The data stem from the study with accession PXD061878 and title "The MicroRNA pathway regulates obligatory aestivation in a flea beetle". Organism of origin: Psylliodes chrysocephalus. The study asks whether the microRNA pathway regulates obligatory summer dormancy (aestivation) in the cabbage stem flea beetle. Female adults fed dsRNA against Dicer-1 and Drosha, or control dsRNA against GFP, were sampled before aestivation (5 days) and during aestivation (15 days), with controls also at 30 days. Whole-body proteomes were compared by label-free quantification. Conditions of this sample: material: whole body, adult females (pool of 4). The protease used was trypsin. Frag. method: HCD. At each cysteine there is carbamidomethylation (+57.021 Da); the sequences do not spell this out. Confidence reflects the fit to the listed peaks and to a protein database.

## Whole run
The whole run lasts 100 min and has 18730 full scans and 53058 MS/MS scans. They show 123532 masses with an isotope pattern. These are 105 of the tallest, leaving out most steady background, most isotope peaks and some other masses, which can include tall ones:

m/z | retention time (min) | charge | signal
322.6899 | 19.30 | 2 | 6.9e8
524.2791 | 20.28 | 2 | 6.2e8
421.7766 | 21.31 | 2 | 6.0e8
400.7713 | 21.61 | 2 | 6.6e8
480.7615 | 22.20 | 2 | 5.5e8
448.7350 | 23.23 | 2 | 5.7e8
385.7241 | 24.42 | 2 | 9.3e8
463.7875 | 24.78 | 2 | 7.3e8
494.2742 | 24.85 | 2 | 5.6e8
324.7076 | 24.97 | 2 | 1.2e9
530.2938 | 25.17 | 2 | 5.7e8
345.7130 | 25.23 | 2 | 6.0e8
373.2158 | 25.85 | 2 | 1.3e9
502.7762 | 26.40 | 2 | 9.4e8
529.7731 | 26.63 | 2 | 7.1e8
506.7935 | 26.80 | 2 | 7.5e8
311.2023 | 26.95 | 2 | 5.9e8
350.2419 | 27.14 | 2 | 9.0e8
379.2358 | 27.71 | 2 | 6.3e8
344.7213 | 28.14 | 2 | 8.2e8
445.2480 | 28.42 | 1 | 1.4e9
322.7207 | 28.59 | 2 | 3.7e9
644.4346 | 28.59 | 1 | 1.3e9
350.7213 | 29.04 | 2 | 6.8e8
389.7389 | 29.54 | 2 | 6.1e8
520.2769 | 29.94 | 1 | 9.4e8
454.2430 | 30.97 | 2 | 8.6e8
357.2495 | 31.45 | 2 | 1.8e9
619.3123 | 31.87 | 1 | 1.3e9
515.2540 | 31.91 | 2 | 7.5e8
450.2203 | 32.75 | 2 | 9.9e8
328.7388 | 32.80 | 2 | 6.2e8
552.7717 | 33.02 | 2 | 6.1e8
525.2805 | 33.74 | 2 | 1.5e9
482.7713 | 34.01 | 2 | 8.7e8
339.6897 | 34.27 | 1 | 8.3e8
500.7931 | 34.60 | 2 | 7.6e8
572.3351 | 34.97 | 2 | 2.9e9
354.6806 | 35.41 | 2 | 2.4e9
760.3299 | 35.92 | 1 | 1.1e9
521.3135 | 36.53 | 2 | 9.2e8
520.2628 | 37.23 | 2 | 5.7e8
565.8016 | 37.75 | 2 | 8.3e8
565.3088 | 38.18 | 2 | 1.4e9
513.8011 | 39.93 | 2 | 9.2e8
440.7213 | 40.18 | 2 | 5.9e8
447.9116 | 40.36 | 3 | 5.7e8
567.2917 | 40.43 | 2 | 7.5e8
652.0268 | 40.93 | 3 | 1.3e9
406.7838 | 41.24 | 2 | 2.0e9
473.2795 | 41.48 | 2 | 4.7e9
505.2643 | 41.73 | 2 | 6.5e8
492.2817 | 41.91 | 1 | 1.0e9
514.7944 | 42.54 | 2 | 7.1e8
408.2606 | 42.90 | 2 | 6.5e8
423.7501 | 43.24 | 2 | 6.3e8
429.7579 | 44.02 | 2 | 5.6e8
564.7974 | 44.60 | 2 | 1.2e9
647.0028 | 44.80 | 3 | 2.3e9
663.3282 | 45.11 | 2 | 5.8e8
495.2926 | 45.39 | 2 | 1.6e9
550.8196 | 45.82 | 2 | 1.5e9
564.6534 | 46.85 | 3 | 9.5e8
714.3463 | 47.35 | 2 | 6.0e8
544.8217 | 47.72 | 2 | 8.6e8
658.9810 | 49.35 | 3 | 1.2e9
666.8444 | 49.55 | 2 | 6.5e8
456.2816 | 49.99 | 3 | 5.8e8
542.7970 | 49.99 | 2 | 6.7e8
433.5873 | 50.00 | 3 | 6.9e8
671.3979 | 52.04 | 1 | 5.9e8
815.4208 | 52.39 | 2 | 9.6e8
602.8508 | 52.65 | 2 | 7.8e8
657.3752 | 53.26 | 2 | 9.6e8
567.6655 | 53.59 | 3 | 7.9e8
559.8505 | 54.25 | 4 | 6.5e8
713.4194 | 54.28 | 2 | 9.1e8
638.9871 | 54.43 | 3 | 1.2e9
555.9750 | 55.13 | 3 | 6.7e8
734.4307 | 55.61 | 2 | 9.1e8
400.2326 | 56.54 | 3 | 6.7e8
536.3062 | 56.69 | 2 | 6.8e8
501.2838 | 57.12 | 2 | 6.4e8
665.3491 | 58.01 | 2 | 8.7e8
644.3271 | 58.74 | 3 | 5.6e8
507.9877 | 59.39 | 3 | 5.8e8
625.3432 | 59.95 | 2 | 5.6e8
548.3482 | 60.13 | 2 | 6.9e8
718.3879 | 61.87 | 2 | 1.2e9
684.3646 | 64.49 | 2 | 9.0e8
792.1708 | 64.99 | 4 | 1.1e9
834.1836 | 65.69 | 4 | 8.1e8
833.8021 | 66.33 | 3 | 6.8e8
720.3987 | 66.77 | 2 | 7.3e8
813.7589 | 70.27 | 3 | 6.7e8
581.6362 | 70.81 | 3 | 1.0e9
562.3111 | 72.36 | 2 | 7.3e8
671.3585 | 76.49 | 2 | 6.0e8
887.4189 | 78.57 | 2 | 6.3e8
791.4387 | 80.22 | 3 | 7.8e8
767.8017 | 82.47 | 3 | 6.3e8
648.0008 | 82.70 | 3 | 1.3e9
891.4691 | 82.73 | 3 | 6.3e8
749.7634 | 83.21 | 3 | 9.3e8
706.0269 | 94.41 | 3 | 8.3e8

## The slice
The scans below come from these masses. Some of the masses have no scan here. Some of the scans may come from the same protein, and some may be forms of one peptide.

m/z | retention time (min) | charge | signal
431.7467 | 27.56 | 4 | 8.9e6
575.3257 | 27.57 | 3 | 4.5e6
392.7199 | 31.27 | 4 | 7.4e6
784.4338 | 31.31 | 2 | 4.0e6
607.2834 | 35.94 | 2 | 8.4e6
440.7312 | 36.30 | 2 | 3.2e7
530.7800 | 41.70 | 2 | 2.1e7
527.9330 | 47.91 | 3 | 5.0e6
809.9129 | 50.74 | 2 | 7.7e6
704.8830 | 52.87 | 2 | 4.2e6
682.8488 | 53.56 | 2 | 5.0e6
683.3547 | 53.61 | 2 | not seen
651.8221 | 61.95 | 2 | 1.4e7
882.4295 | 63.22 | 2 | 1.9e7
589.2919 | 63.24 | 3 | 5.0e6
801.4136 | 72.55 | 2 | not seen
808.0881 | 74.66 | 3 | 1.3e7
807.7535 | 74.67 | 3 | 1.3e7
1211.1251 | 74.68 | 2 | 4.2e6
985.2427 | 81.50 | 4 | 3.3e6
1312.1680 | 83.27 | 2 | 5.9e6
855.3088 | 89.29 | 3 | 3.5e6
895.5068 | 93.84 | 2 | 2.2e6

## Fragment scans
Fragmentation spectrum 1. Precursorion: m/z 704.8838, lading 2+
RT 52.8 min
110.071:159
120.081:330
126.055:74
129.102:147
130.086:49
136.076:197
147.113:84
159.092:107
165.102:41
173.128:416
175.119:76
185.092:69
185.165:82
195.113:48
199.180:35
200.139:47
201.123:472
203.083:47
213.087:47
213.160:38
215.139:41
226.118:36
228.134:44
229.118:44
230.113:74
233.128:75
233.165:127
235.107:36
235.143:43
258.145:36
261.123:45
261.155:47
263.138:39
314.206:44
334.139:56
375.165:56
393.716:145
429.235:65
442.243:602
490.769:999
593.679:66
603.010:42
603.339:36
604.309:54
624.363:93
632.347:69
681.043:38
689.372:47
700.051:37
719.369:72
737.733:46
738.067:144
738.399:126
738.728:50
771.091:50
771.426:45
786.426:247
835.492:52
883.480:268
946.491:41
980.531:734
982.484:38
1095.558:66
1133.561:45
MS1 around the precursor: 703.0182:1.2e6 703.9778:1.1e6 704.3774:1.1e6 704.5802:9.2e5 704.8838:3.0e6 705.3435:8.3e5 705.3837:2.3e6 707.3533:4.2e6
Top candidate: SLIDPPPGPGFGVR
Estimated probability: 0.99
What each peak is: y1 +R 175.12, y6 632.35, y7 +G 689.37, y8 +P 786.43, y8^2 393.72, y9 +P 883.48, y9^2 442.24, y10 +P 980.53, y10^2 490.77, y11 +D 1095.56, b2 +SL 201.12, b3 +I 314.21, b4 +D 429.24, a2 173.13, int. DP-CO 185.09, int. PP 195.11, int. DP 213.09, int. ID 229.12, immonium F 120.08

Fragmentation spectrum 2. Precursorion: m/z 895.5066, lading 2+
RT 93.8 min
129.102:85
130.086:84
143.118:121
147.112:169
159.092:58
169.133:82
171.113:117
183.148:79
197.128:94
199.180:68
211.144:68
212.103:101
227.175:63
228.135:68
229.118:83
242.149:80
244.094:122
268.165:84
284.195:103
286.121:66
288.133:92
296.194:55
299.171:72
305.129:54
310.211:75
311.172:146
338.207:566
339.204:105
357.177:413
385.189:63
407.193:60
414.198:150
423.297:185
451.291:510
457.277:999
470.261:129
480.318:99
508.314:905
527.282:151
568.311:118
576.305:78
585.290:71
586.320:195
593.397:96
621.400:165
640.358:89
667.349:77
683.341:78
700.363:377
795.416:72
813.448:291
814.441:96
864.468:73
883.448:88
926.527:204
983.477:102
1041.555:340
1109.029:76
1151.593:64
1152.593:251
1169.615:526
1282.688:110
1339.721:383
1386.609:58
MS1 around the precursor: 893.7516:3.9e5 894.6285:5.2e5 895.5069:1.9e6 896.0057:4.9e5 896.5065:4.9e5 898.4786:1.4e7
Top candidate: (pyro)-QILLGIQDLLNEPNVK
Estimated probability: 0.99
What each peak is: y1 +K 147.11, y4 +PNV 457.28, y5 +E 586.32, y6 +N 700.36, y7 +L 813.45, y8 +L 926.53, y9 +D 1041.56, y10 +Q 1169.62, y11 +I 1282.69, y12 +G 1339.72, b3 +(pyro)-QIL 338.21, b4 +L 451.29, b5 +G 508.31, b6 +I 621.40, y1-H2O 129.10, y1-NH3 130.09, y5-H2O 568.31, y6-NH3 683.34, y10-H2O 1151.59, y10-NH3 1152.59, y10-H2O^2 576.31, a2 197.13, a3 310.21, a4 423.30, a5 480.32, a6 593.40, int. LG-CO 143.12, int. LG 171.11, int. IL-CO 199.18, int. PN 212.10, int. IL 227.18, int. LN 228.14, int. DL 229.12, int. IQ 242.15, int. QD 244.09, int. LLG 284.20, int. GIQ 299.17, int. PNV 311.17, int. IQD 357.18, int. GIQD 414.20, int. IQDL 470.26

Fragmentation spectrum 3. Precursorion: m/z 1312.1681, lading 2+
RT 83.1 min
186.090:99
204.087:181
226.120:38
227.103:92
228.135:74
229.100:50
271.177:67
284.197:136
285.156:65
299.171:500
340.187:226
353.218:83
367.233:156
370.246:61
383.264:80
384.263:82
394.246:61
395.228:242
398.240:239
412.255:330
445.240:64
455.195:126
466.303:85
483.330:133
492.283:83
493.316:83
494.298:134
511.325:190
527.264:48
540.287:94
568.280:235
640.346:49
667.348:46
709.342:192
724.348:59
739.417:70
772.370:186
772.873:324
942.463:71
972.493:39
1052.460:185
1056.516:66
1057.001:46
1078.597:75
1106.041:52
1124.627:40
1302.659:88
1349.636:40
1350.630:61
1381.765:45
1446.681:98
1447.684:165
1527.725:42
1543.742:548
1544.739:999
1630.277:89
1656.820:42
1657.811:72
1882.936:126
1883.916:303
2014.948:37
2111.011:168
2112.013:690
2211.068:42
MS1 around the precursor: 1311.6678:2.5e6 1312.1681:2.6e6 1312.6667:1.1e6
Top candidate: no peptide assigned
Some peaks fit a peptide that may have been co-isolated: QGIIVPMPELPPPTVPMDYNWAR, 2+, precursor 1311.17. Ions: b3 299.17, b4 412.26, b5 511.33, y5 709.34, b7 739.42, y8 1052.46, b10 1078.60, y11 1349.64, y12 1446.68, y13 1543.74, y14 1656.82, y18 2111.01

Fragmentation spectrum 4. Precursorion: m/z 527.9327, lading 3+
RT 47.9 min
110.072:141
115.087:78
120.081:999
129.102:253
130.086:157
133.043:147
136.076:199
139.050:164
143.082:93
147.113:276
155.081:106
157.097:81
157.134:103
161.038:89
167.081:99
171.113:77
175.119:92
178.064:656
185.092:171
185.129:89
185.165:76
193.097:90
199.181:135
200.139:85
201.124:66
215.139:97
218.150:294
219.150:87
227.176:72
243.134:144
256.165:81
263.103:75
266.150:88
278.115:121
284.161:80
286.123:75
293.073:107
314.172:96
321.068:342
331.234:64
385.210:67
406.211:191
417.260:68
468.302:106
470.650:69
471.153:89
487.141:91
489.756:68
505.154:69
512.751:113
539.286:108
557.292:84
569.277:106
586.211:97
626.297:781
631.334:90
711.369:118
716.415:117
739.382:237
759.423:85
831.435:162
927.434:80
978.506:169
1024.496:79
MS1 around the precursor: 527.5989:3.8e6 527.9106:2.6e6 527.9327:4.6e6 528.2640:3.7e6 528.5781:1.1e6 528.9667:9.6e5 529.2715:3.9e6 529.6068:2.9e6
Top candidate: AALEATPGMIGYGMAK selected as M+1
Estimated probability: 0.99
What each peak is: y1 +K 147.11, y2 +A 218.15, y4 +GM 406.21, y5 +Y 569.28, y6 +G 626.30, y7 +I 739.38, y10 +PGM 1024.50, y10^2 512.75, b2 +AA 143.08, b3 +L 256.17, b4 +E 385.21, b6 +AT 557.29, b8 +PG 711.37, y1-H2O 129.10, y1-NH3 130.09, y2-H2O 200.14, y2-NH3 201.12, b6-H2O 539.29, a2 115.09, int. GYG 278.12, int. PGM 286.12, int. ALE 314.17, immonium Y 136.08

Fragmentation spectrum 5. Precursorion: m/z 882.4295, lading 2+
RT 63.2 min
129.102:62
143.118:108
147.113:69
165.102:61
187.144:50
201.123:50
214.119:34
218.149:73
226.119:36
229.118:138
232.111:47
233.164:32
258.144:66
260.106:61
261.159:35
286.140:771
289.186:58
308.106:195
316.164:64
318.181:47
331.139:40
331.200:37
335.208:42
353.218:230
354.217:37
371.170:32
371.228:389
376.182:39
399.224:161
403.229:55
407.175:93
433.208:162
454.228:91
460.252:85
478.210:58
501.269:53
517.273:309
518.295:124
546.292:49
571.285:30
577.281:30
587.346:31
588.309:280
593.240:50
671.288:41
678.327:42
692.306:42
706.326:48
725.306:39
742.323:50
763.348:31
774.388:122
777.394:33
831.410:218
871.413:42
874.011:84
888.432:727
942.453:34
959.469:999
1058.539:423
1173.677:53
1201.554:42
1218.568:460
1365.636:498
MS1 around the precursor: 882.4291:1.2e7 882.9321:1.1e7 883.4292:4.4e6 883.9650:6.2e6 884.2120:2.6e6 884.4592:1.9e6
Top candidate: LDGIFCVAGGWAGGNAAK
Estimated probability: 0.99
What each peak is: y1 +K 147.11, y2 +A 218.15, y3 +A 289.19, y4 +N 403.23, y5 +G 460.25, y6 +G 517.27, y7 +A 588.31, y8 +W 774.39, y9 +G 831.41, y10 +G 888.43, y11 +A 959.47, y12 +V 1058.54, y13 +C 1218.57, y14 +F 1365.64, b2 +LD 229.12, b3 +G 286.14, b4 +I 399.22, b5 +F 546.29, b6 +C 706.33, y1-H2O 129.10, y7-NH3 571.29, y10-NH3 871.41, a2 201.12, a3 258.14, a4 371.23, a5 518.30, a6 678.33, int. CV-CO 232.11, int. IF-CO 233.16, int. CV 260.11, int. IF 261.16, int. FC 308.11, int. GIF 318.18, int. FCV 407.18, int. DGIF 433.21, int. GIFC 478.21

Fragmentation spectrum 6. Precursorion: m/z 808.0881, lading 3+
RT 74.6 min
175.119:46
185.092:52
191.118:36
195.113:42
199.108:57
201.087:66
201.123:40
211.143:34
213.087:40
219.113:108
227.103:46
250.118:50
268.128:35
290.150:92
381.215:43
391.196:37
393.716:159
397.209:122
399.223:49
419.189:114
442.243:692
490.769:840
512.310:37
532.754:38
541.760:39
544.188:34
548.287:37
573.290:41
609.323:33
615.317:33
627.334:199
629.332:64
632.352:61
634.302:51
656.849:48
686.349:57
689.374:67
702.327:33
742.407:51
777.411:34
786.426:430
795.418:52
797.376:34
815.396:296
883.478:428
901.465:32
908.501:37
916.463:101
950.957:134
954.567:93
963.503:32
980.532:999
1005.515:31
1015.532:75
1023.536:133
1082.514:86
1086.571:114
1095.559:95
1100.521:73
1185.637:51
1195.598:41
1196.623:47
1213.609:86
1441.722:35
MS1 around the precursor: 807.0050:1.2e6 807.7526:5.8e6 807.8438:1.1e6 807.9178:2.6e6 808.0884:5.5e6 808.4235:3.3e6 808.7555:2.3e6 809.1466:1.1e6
Top candidate: FAAEPLGEPTSLIDPPPGPGFGVR selected as M+1
Estimated probability: 0.99
What each peak is: y1 +R 175.12, y6 632.35, y7 +G 689.37, y8 +P 786.43, y8^2 393.72, y9 +P 883.48, y9^2 442.24, y10 +P 980.53, y10^2 490.77, y11 +D 1095.56, y11^2 548.29, b2 +FA 219.11, b3 +A 290.15, b4 +E 419.19, b6 +PL 629.33, b7 +G 686.35, b8 +E 815.40, b11 +PTS 1100.52, b12 +L 1213.61, b14 +ID 1441.72, y10-NH3 963.50, y16-NH3^2 795.42, b8-H2O 797.38, b11-H2O 1082.51, b12-H2O 1195.60, a2 191.12, a4 391.20, int. DP-CO 185.09, int. PP 195.11, int. PT 199.11, int. AE 201.09, int. SL 201.12, int. PL 211.14, int. DP 213.09, int. EP 227.10, int. EPLG 397.21, int. PTSL 399.22, int. PTSLI 512.31, int. PTSLID 627.33

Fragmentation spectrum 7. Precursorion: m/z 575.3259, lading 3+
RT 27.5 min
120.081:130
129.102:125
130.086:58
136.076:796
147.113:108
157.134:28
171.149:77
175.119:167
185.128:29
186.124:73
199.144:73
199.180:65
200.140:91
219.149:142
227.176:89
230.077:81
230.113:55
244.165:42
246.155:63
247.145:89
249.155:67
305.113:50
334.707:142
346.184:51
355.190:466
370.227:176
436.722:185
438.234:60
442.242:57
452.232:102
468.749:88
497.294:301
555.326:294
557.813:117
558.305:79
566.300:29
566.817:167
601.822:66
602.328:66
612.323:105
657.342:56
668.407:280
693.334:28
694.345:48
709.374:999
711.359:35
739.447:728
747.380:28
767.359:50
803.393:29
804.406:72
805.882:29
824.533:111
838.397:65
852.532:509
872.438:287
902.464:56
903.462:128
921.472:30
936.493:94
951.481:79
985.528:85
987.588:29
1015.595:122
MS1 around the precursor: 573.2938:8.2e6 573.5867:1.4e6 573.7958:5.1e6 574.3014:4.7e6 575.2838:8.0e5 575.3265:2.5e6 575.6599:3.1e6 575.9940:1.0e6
Top candidate: RVDAILAIYPDGHKR
Estimated probability: 0.99
What each peak is: y1 +R 175.12, y4 +GHK 497.29, y5 +D 612.32, y6 +P 709.37, y6^2 355.19, y7 +Y 872.44, y7^2 436.72, y8 +I 985.53, b4 442.24, b5 +I 555.33, b6 +L 668.41, b6^2 334.71, b7 +A 739.45, b7^2 370.23, b8 +I 852.53, b9 +Y 1015.60, y6-H2O^2 346.18, b2-NH3^2 120.08, a8 824.53, int. AI-CO 157.13, int. AI 185.13, int. IL-CO 199.18, int. IL 227.18, immonium Y 136.08

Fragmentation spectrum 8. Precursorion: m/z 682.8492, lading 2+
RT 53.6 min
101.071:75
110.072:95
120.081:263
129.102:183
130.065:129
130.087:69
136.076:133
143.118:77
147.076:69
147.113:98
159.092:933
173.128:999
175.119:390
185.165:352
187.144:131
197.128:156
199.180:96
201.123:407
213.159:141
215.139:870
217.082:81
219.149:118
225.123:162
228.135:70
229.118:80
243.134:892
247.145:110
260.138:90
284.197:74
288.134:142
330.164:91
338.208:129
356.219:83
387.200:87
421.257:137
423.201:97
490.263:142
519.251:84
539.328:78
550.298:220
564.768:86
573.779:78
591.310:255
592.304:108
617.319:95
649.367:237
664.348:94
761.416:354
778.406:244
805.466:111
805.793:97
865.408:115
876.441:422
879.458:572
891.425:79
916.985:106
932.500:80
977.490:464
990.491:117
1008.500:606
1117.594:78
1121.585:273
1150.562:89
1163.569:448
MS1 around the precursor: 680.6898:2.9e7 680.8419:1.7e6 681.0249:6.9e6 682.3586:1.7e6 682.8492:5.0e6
Top candidate: ITDFEDVAEVVK
Estimated probability: 0.45
What each peak is: y1 +K 147.11, y10 1150.56, b2 +IT 215.14, b3 +D 330.16, y1-H2O 129.10, y1-NH3 130.09, b2-H2O 197.13, a2 187.14, immonium F 120.08

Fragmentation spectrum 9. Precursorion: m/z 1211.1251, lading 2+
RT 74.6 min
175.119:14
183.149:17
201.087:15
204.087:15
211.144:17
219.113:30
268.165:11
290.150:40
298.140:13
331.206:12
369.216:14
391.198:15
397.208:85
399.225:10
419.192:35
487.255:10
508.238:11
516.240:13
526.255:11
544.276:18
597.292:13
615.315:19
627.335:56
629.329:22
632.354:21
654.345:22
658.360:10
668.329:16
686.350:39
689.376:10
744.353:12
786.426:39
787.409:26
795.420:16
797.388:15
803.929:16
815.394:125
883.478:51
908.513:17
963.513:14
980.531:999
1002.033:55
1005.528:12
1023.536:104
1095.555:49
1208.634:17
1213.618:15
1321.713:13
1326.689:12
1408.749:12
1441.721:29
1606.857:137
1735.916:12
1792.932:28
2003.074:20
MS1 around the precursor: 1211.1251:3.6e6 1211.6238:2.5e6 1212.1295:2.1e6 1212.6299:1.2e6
Against scan 1, this peptide measures about 1012.48 Da heavier. Shared peaks include that scan's y1, y6, y7, y8, y9, y10 and y11. Moved by the same mass: scan 1's b2 to 1213.62 (b12 here), b3 to 1326.69 (b13 here), b4 to 1441.72 (b14 here).
Top candidate: FAAEPLGEPTSLIDPPPGPGFGVR
Estimated probability: 0.99
What each peak is: y1 +R 175.12, y3 +GV 331.21, y6 +PGF 632.35, y7 +G 689.38, y8 +P 786.43, y9 +P 883.48, y10 +P 980.53, y11 +D 1095.56, y12 +I 1208.63, y13 +L 1321.71, y14 +S 1408.75, y16 +PT 1606.86, y16^2 803.93, y17 +E 1735.92, y18 +G 1792.93, y20 +PL 2003.07, y20^2 1002.03, b2 +FA 219.11, b3 +A 290.15, b4 +E 419.19, b5 +P 516.24, b6 +L 629.33, b7 +G 686.35, b8 +E 815.39, b12 1213.62, b13 +I 1326.69, b14 +D 1441.72, y6-NH3 615.32, y10-NH3 963.51, y16-NH3^2 795.42, b7-H2O 668.33, b8-H2O 797.39, a4 391.20, a7 658.36, int. PL-CO 183.15, int. AE 201.09, int. PL 211.14, int. PLG 268.17, int. AEP 298.14, int. EPLG 397.21, int. PTSL 399.23, int. PTSLID 627.34

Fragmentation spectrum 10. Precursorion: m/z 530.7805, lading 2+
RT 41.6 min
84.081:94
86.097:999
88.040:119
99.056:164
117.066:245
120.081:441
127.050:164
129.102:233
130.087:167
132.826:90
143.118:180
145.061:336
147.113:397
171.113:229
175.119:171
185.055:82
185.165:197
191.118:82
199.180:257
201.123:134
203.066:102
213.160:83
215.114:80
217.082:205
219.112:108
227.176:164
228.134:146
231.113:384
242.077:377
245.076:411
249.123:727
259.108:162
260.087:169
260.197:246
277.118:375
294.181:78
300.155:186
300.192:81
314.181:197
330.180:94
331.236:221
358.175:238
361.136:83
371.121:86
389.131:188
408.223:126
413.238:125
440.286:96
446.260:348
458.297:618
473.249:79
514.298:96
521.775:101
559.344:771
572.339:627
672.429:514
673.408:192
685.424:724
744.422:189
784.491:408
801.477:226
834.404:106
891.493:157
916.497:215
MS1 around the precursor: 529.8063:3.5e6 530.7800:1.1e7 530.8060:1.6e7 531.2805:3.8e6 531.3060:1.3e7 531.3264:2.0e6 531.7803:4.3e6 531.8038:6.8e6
Top candidate: GSDEILDAIK
Estimated probability: 0.99
What each peak is: y1 +K 147.11, y2 +I 260.20, y3 +A 331.24, y4 +D 446.26, y5 +L 559.34, y6 +I 672.43, y7 +E 801.48, y8 +D 916.50, b2 +GS 145.06, b3 +D 260.09, b4 +E 389.13, y1-H2O 129.10, y1-NH3 130.09, b2-H2O 127.05, b3-H2O 242.08, b4-H2O 371.12, a2 117.07, a4 361.14, p-H2O^2 521.78, int. LDA 300.16, int. ILDA 413.24, immonium K-NH3 84.08, immonium L/I 86.10, immonium D 88.04
Probably mixed in: EFVINPTIK, 2+, precursor 530.81. Ions: b2 277.12, y4 458.30, y5 572.34, y6 685.42, y7 784.49

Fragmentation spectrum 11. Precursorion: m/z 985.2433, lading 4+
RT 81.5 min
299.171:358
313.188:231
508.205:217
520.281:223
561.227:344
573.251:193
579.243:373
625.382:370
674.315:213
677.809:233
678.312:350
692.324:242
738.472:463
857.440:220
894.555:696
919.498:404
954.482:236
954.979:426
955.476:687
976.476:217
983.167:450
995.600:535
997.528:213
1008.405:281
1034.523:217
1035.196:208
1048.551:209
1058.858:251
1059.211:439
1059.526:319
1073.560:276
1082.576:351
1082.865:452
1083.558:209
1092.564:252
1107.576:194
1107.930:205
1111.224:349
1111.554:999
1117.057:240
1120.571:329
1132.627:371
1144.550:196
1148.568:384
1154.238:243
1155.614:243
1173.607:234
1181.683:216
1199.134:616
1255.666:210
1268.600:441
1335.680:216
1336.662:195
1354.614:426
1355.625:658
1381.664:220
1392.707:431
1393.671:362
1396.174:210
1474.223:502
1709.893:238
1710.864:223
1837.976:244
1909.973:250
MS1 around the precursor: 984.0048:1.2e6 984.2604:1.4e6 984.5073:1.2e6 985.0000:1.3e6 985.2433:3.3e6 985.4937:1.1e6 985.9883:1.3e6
Top candidate: GDAYTALANIYNCISSQEKPITTDEWTGVIHTVLR selected as M+1
Estimated probability: 0.85
What each peak is: y5 625.38, y5^2 313.19, y6 +I 738.47, y8 +GV 894.56, y9 +T 995.60, y10 +W 1181.68, y16 1837.98, y16^2 919.50, y20^2 1155.61, y21^2 +S 1199.13, y22^2 +I 1255.67, y23^2 +C 1335.68, y24^2 +N 1392.71, y25^2 +Y 1474.22, y25^3 983.17, y27^3 +NI 1058.86, b5 508.21, b6 +A 579.24, b7 +L 692.32, b6-H2O 561.23, b7-H2O 674.32, int. LAN 299.17

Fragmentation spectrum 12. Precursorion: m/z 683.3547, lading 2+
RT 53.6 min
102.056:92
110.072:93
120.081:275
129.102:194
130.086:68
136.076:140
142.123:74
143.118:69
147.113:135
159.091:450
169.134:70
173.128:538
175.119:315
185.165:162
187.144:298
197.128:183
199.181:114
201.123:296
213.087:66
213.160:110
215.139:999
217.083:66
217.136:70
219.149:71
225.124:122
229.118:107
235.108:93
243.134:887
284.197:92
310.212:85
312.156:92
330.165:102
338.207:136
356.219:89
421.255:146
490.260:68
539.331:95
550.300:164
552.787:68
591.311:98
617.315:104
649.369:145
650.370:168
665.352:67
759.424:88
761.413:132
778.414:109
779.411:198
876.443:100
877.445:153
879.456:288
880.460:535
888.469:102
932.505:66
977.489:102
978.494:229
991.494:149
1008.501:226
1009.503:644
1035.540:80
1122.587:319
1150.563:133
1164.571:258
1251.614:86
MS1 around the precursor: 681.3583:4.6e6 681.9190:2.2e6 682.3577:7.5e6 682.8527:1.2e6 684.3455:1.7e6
Top candidate: ITDFEDVAEVVK selected as M+1
Estimated probability: 0.99
What each peak is: y1 +K 147.11, y7 759.42, y8 +E 888.47, y9 +F 1035.54, y10 +D 1150.56, y11 +T 1251.61, b2 +IT 215.14, b3 +D 330.17, y1-H2O 129.10, y1-NH3 130.09, b2-H2O 197.13, b3-H2O 312.16, a2 187.14, immonium E 102.06, immonium F 120.08

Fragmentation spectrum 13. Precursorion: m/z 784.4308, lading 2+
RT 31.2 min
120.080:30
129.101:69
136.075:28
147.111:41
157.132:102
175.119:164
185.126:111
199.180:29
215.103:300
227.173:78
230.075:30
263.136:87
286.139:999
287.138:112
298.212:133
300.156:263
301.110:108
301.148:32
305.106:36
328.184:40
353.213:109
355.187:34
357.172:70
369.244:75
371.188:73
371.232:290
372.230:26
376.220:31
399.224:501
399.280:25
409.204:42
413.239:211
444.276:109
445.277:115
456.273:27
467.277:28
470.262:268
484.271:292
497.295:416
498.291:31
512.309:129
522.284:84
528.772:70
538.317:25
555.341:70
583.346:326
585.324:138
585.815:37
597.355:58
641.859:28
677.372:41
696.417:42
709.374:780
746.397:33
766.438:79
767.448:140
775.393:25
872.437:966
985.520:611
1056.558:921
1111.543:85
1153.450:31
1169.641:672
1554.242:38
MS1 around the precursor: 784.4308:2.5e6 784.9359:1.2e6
Against scan 7, the neutral mass is about 156.11 Da lighter. Recurring here: scan 7's y1, y4, y6, y7 and y8. Moved by the same mass: scan 7's b4 to 286.14 (b3 here), b5 to 399.22 (b4 here), b6 to 512.31 (b5 here), b7 to 583.35 (b6 here).
Top candidate: VDAILAIYPDGHKR
Estimated probability: 0.99
What each peak is: y1 +R 175.12, y4 +GHK 497.30, y6 +PD 709.37, y7 +Y 872.44, y8 +I 985.52, y9 +A 1056.56, y10 +L 1169.64, y10^2 585.32, b2 +VD 215.10, b3 +A 286.14, b4 +I 399.22, b5 +L 512.31, b6 +A 583.35, int. AIL 298.21, int. DAI 300.16, int. DAIL 413.24, immonium Y 136.08

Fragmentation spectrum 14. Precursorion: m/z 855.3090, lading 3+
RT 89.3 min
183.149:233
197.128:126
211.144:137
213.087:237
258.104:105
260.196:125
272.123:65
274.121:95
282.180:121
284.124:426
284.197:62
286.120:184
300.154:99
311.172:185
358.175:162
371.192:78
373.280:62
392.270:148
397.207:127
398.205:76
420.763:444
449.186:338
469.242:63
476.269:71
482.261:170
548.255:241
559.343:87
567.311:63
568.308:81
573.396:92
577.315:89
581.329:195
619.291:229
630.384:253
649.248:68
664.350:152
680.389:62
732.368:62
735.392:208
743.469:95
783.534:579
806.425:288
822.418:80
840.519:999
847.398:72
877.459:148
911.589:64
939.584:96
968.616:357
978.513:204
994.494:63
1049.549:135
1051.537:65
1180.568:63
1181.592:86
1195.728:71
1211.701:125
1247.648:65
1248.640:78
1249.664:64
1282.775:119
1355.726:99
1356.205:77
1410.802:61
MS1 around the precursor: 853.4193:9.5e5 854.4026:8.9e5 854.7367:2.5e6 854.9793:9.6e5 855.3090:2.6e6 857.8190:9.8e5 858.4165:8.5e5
Top candidate: unidentified

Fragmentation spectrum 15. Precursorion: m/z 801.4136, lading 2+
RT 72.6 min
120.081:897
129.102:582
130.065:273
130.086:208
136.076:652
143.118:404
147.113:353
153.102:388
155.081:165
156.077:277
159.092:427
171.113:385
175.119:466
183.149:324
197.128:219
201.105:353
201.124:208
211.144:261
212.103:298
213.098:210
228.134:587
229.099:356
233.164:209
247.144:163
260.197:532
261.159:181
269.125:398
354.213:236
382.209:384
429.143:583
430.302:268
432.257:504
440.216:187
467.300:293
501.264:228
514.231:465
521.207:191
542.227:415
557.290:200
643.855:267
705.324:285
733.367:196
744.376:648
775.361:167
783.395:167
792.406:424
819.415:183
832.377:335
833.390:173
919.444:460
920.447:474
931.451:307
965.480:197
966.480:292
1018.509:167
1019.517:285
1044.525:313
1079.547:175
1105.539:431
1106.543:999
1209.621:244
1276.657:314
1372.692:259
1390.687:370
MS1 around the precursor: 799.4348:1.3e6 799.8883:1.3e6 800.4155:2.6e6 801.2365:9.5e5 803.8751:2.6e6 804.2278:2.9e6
Top candidate: LPN(deam)GISVWWDGISR selected as M+1
Estimated probability: 0.90
What each peak is: y1 +R 175.12, y4 +GIS 432.26, y6 +WD 733.37, y7 +W 919.44, y8 +V 1018.51, y9 +S 1105.54, y12 +N(deam)GI 1390.69, y13^2 +P 744.38, b2 +LP 211.14, a2 183.15, p-NH3^2 792.41, immonium W 159.09, y7 13C 920.45, y8 13C 1019.52, y9 13C 1106.54

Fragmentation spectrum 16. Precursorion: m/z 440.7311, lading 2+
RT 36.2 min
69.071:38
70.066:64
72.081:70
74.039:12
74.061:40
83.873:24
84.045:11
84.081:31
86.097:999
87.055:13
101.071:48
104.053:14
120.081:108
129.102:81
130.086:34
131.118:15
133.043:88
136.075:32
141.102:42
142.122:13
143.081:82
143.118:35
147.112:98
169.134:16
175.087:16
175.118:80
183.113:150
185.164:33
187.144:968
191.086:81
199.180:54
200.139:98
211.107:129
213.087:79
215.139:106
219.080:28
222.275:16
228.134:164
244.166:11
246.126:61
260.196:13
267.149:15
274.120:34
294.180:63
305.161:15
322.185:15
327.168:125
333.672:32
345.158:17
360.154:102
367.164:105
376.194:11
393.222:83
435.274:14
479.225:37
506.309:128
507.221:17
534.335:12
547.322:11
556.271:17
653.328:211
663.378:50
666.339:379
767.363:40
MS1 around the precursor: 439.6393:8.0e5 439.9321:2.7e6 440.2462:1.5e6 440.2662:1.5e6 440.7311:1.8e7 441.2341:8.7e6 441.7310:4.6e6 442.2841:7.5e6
Top candidate: INPDFFK
Estimated probability: 0.80
What each peak is: y1 +K 147.11, y2 +F 294.18, y4 +DF 556.27, y5 +P 653.33, y5^2 327.17, y6 +N 767.36, b2 +IN 228.13, y1-H2O 129.10, y1-NH3 130.09, b2-NH3 211.11, a2 200.14, int. PDF 360.15, int. PDFF 507.22, immonium P 70.07, immonium K-NH3 84.08, immonium L/I 86.10, immonium N 87.06, immonium F 120.08

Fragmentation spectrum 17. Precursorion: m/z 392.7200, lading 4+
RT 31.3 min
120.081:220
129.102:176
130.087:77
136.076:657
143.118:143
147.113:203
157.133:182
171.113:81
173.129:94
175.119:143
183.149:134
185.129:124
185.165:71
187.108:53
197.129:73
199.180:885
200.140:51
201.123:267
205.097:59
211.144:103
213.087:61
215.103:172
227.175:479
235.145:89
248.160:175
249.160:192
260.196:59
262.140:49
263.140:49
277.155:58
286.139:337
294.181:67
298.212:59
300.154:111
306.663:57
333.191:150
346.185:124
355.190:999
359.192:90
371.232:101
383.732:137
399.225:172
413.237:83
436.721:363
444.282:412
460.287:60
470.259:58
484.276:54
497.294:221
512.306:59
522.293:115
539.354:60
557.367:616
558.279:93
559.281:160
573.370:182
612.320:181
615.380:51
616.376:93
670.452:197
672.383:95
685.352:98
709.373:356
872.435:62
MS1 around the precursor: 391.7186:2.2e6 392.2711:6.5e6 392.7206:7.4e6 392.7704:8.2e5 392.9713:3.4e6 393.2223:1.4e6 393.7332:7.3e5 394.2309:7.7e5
The same neutral mass as scan 13, in a different charge state and at about the same time. Shared peaks include that scan's b2, b3, b4, b5, y1, y4, y6 and y7.
Top candidate: VDAILAIYPDGHKR
Estimated probability: 0.99
What each peak is: y1 +R 175.12, y4 +GHK 497.29, y5 +D 612.32, y5^2 306.66, y6 +P 709.37, y6^2 355.19, y7 +Y 872.44, y7^2 436.72, b2 +VD 215.10, b3 +A 286.14, b4 +I 399.23, b5 +L 512.31, y6-H2O^2 346.19, a2 187.11, int. AIL 298.21, int. DAI 300.15, int. DAIL 413.24, immonium Y 136.08

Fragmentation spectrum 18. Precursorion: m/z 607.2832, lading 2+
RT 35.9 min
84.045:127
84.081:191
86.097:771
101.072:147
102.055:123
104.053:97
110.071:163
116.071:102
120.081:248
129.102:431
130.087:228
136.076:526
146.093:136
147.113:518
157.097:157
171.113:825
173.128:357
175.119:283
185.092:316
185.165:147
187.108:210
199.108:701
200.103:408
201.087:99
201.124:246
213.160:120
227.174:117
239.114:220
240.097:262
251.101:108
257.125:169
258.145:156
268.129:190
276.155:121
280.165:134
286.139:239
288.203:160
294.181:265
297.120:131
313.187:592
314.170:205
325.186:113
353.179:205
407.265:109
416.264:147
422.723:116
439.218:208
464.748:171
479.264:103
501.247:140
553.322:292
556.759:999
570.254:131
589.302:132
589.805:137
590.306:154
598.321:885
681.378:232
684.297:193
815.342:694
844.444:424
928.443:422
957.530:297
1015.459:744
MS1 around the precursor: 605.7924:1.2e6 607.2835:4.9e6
Top candidate: TPSIMNMYEK
Estimated probability: 0.99
What each peak is: y1 +K 147.11, y2 +E 276.16, y3 +Y 439.22, y4 +M 570.25, y5 +N 684.30, y6 +M 815.34, y8 +SI 1015.46, y9^2 +P 556.76, b2 +TP 199.11, b3 +S 286.14, y1-H2O 129.10, y1-NH3 130.09, b3-H2O 268.13, a2 171.11, a3 258.15, int. PS-CO 157.10, int. SI-CO 173.13, int. PS 185.09, int. SI 201.12, immonium E-H2O 84.05, immonium K-NH3 84.08, immonium L/I 86.10, immonium E 102.06, immonium M 104.05, immonium Y 136.08

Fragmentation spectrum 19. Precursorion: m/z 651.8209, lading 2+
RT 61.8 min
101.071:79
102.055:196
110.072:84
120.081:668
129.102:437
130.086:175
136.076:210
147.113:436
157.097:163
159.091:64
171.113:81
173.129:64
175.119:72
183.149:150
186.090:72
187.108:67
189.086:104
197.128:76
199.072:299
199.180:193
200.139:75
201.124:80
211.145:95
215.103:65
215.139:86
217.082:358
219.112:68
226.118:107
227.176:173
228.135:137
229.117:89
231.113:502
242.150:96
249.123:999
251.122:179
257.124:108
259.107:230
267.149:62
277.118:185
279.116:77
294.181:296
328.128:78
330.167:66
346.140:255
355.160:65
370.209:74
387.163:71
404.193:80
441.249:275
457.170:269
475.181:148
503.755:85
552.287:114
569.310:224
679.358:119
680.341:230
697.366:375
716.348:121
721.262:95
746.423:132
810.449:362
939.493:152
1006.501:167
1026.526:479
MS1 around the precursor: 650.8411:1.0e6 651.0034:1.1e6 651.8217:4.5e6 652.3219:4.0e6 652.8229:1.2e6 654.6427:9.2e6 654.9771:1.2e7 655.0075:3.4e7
Top candidate: EFSEIQQFFK
Estimated probability: 0.99
What each peak is: y1 +K 147.11, y2 +F 294.18, y3 +F 441.25, y4 +Q 569.31, y5 +Q 697.37, y6 +I 810.45, y7 +E 939.49, y8 +S 1026.53, b2 +EF 277.12, y1-H2O 129.10, y1-NH3 130.09, y4-NH3 552.29, y5-NH3 680.34, b2-H2O 259.11, b3-H2O 346.14, b4-H2O 475.18, a1 102.06, a2 249.12, int. SE-CO 189.09, int. SE-H2O 199.07, int. SE 217.08, int. IQ 242.15, int. QQ 257.12, int. SEI 330.17, int. IQQ 370.21, int. QQF 404.19, immonium Q 101.07, immonium F 120.08

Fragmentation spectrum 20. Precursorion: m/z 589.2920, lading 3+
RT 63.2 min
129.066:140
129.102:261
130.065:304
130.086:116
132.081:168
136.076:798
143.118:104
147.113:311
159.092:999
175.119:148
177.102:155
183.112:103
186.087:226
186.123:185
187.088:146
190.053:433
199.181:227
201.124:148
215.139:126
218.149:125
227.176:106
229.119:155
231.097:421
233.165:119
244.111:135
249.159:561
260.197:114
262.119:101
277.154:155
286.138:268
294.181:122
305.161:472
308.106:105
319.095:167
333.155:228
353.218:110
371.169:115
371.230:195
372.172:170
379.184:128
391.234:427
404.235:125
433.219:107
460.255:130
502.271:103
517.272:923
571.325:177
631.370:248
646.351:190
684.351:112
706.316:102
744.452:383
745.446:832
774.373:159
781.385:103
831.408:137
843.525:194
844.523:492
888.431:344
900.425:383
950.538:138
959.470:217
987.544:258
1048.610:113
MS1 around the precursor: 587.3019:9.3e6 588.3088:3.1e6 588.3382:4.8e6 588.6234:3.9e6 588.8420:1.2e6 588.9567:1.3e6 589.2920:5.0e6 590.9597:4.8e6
Top candidate: LDGIFCVAGGWAGGNAAK selected as M+2
Estimated probability: 0.99
What each peak is: y1 +K 147.11, y2 +A 218.15, y5 +GNA 460.26, y6 +G 517.27, y9 +GWA 831.41, y10 +G 888.43, y11 +A 959.47, b2 +LD 229.12, b3 +G 286.14, b6 +IFC 706.32, y1-H2O 129.10, y1-NH3 130.09, y8-NH3^2 379.18, a2 201.12, int. AGG 186.09, immonium W 159.09

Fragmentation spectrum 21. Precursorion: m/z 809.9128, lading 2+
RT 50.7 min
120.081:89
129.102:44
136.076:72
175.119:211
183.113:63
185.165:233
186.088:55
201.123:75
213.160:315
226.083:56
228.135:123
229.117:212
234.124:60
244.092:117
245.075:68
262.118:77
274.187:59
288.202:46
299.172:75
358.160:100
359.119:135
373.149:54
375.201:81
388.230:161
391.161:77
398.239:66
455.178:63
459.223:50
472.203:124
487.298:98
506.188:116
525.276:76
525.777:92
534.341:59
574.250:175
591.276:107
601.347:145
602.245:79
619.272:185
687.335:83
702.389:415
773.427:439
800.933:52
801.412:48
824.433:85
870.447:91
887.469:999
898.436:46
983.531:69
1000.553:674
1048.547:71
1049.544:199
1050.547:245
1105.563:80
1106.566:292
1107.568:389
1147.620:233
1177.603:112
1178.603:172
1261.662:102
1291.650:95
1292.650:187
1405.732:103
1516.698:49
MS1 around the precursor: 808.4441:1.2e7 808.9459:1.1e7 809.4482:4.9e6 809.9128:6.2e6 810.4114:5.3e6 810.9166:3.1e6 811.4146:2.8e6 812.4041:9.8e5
Top candidate: LDENFLNATNVNVR
Estimated probability: 0.99
What each peak is: y1 +R 175.12, y2 +V 274.19, y3 +N 388.23, y4 +V 487.30, y5 +N 601.35, y6 +T 702.39, y7 +A 773.43, y8 +N 887.47, y9 +L 1000.55, y10 +F 1147.62, y11 +N 1261.66, b2 +LD 229.12, b3 +E 358.16, b4 +N 472.20, b5 +F 619.27, y8-NH3 870.45, y9-NH3 983.53, b4-NH3 455.18, b5-NH3 602.25, a2 201.12, a5 591.28, int. NA 186.09, int. EN-H2O 226.08, int. LN 228.14, int. NF-CO 234.12, int. EN 244.09, int. DE 245.08, int. NF 262.12, int. LNA 299.17, int. DEN 359.12, int. ENF-H2O 373.15, int. NFL 375.20, int. ENF 391.16, int. DENF 506.19, immonium F 120.08

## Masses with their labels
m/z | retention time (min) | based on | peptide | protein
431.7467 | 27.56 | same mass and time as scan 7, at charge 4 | RVDAILAIYPDGHKR | NADH dehydrogenase [ubiquinone] flavoprotein 2, mitochondrial (A0A9P0CSK2)
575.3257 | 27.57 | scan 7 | RVDAILAIYPDGHKR | NADH dehydrogenase [ubiquinone] flavoprotein 2, mitochondrial (A0A9P0CSK2)
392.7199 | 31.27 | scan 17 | VDAILAIYPDGHKR | NADH dehydrogenase [ubiquinone] flavoprotein 2, mitochondrial (A0A9P0CSK2)
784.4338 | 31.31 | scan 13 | VDAILAIYPDGHKR | NADH dehydrogenase [ubiquinone] flavoprotein 2, mitochondrial (A0A9P0CSK2)
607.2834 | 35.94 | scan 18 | TPSIMNMYEK | Fatty acyl-CoA reductase (A0A9P0D440)
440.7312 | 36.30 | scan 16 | INPDFFK (uncertain) | Fatty acyl-CoA reductase (A0A9P0D440), if the peptide is right
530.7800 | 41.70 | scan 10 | GSDEILDAIK | NADH dehydrogenase [ubiquinone] flavoprotein 2, mitochondrial (A0A9P0CSK2)
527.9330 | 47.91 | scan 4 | AALEATPGMIGYGMAK selected as M+1 | Dihydropteridine reductase (A0A9P0GNQ8)
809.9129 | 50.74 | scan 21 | LDENFLNATNVNVR | Fatty acyl-CoA reductase (A0A9P0D440)
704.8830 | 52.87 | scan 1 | SLIDPPPGPGFGVR | NADH dehydrogenase [ubiquinone] flavoprotein 2, mitochondrial (A0A9P0CSK2)
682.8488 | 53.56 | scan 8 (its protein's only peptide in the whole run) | ITDFEDVAEVVK (only a guess) | Hemocytin (A0A9P0CE68), if the peptide is right (rests on one peptide)
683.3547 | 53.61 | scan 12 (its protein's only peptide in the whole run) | ITDFEDVAEVVK selected as M+1 | Hemocytin (A0A9P0CE68) (rests on one peptide)
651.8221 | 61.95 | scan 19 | EFSEIQQFFK | Fatty acyl-CoA reductase (A0A9P0D440)
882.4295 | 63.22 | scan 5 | LDGIFCVAGGWAGGNAAK | Dihydropteridine reductase (A0A9P0GNQ8)
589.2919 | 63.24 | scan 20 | LDGIFCVAGGWAGGNAAK selected as M+2 | Dihydropteridine reductase (A0A9P0GNQ8)
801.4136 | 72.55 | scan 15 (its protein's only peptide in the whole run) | LPN(deam)GISVWWDGISR selected as M+1 | Hemocytin (A0A9P0CE68) (rests on one peptide)
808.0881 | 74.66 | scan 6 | FAAEPLGEPTSLIDPPPGPGFGVR selected as M+1 | NADH dehydrogenase [ubiquinone] flavoprotein 2, mitochondrial (A0A9P0CSK2)
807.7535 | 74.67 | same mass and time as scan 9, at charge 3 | FAAEPLGEPTSLIDPPPGPGFGVR | NADH dehydrogenase [ubiquinone] flavoprotein 2, mitochondrial (A0A9P0CSK2)
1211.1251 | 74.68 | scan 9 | FAAEPLGEPTSLIDPPPGPGFGVR | NADH dehydrogenase [ubiquinone] flavoprotein 2, mitochondrial (A0A9P0CSK2)
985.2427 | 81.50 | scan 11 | GDAYTALANIYNCISSQEKPITTDEWTGVIHTVLR selected as M+1 | Fatty acyl-CoA reductase (A0A9P0D440)
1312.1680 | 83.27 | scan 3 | not assigned | -
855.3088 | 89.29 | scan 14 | not assigned | -
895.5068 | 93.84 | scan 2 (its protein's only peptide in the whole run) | (pyro)-QILLGIQDLLNEPNVK | UBC core domain-containing protein (A0A9P0CJ72) (rests on one peptide)

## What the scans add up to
- Scans 1, 6, 7, 9, 10, 13 and 17: 5 peptides of NADH dehydrogenase [ubiquinone] flavoprotein 2, mitochondrial (PSYICH_LOCUS7637, A0A9P0CSK2). These scans cover residues 56-70, 138-147 and 217-240 of its 243 residues.
- Scans 4, 5 and 20: 2 peptides of Dihydropteridine reductase (PSYICH_LOCUS15407, A0A9P0GNQ8). These scans cover residues 74-91 and 132-147 of its 2079 residues.
- Scans 11, 18, 19 and 21: 4 peptides of Fatty acyl-CoA reductase (PSYICH_LOCUS10448, A0A9P0D440). These scans cover residues 6-15, 122-135, 306-340 and 387-396 of its 505 residues. Scan 16 may belong here too.
- Scans 12 and 15: 2 peptides of Hemocytin (PSYICH_LOCUS1148, A0A9P0CE68). These scans cover residues 921-934 and 3524-3535 of its 4436 residues. Scan 8 may belong here too.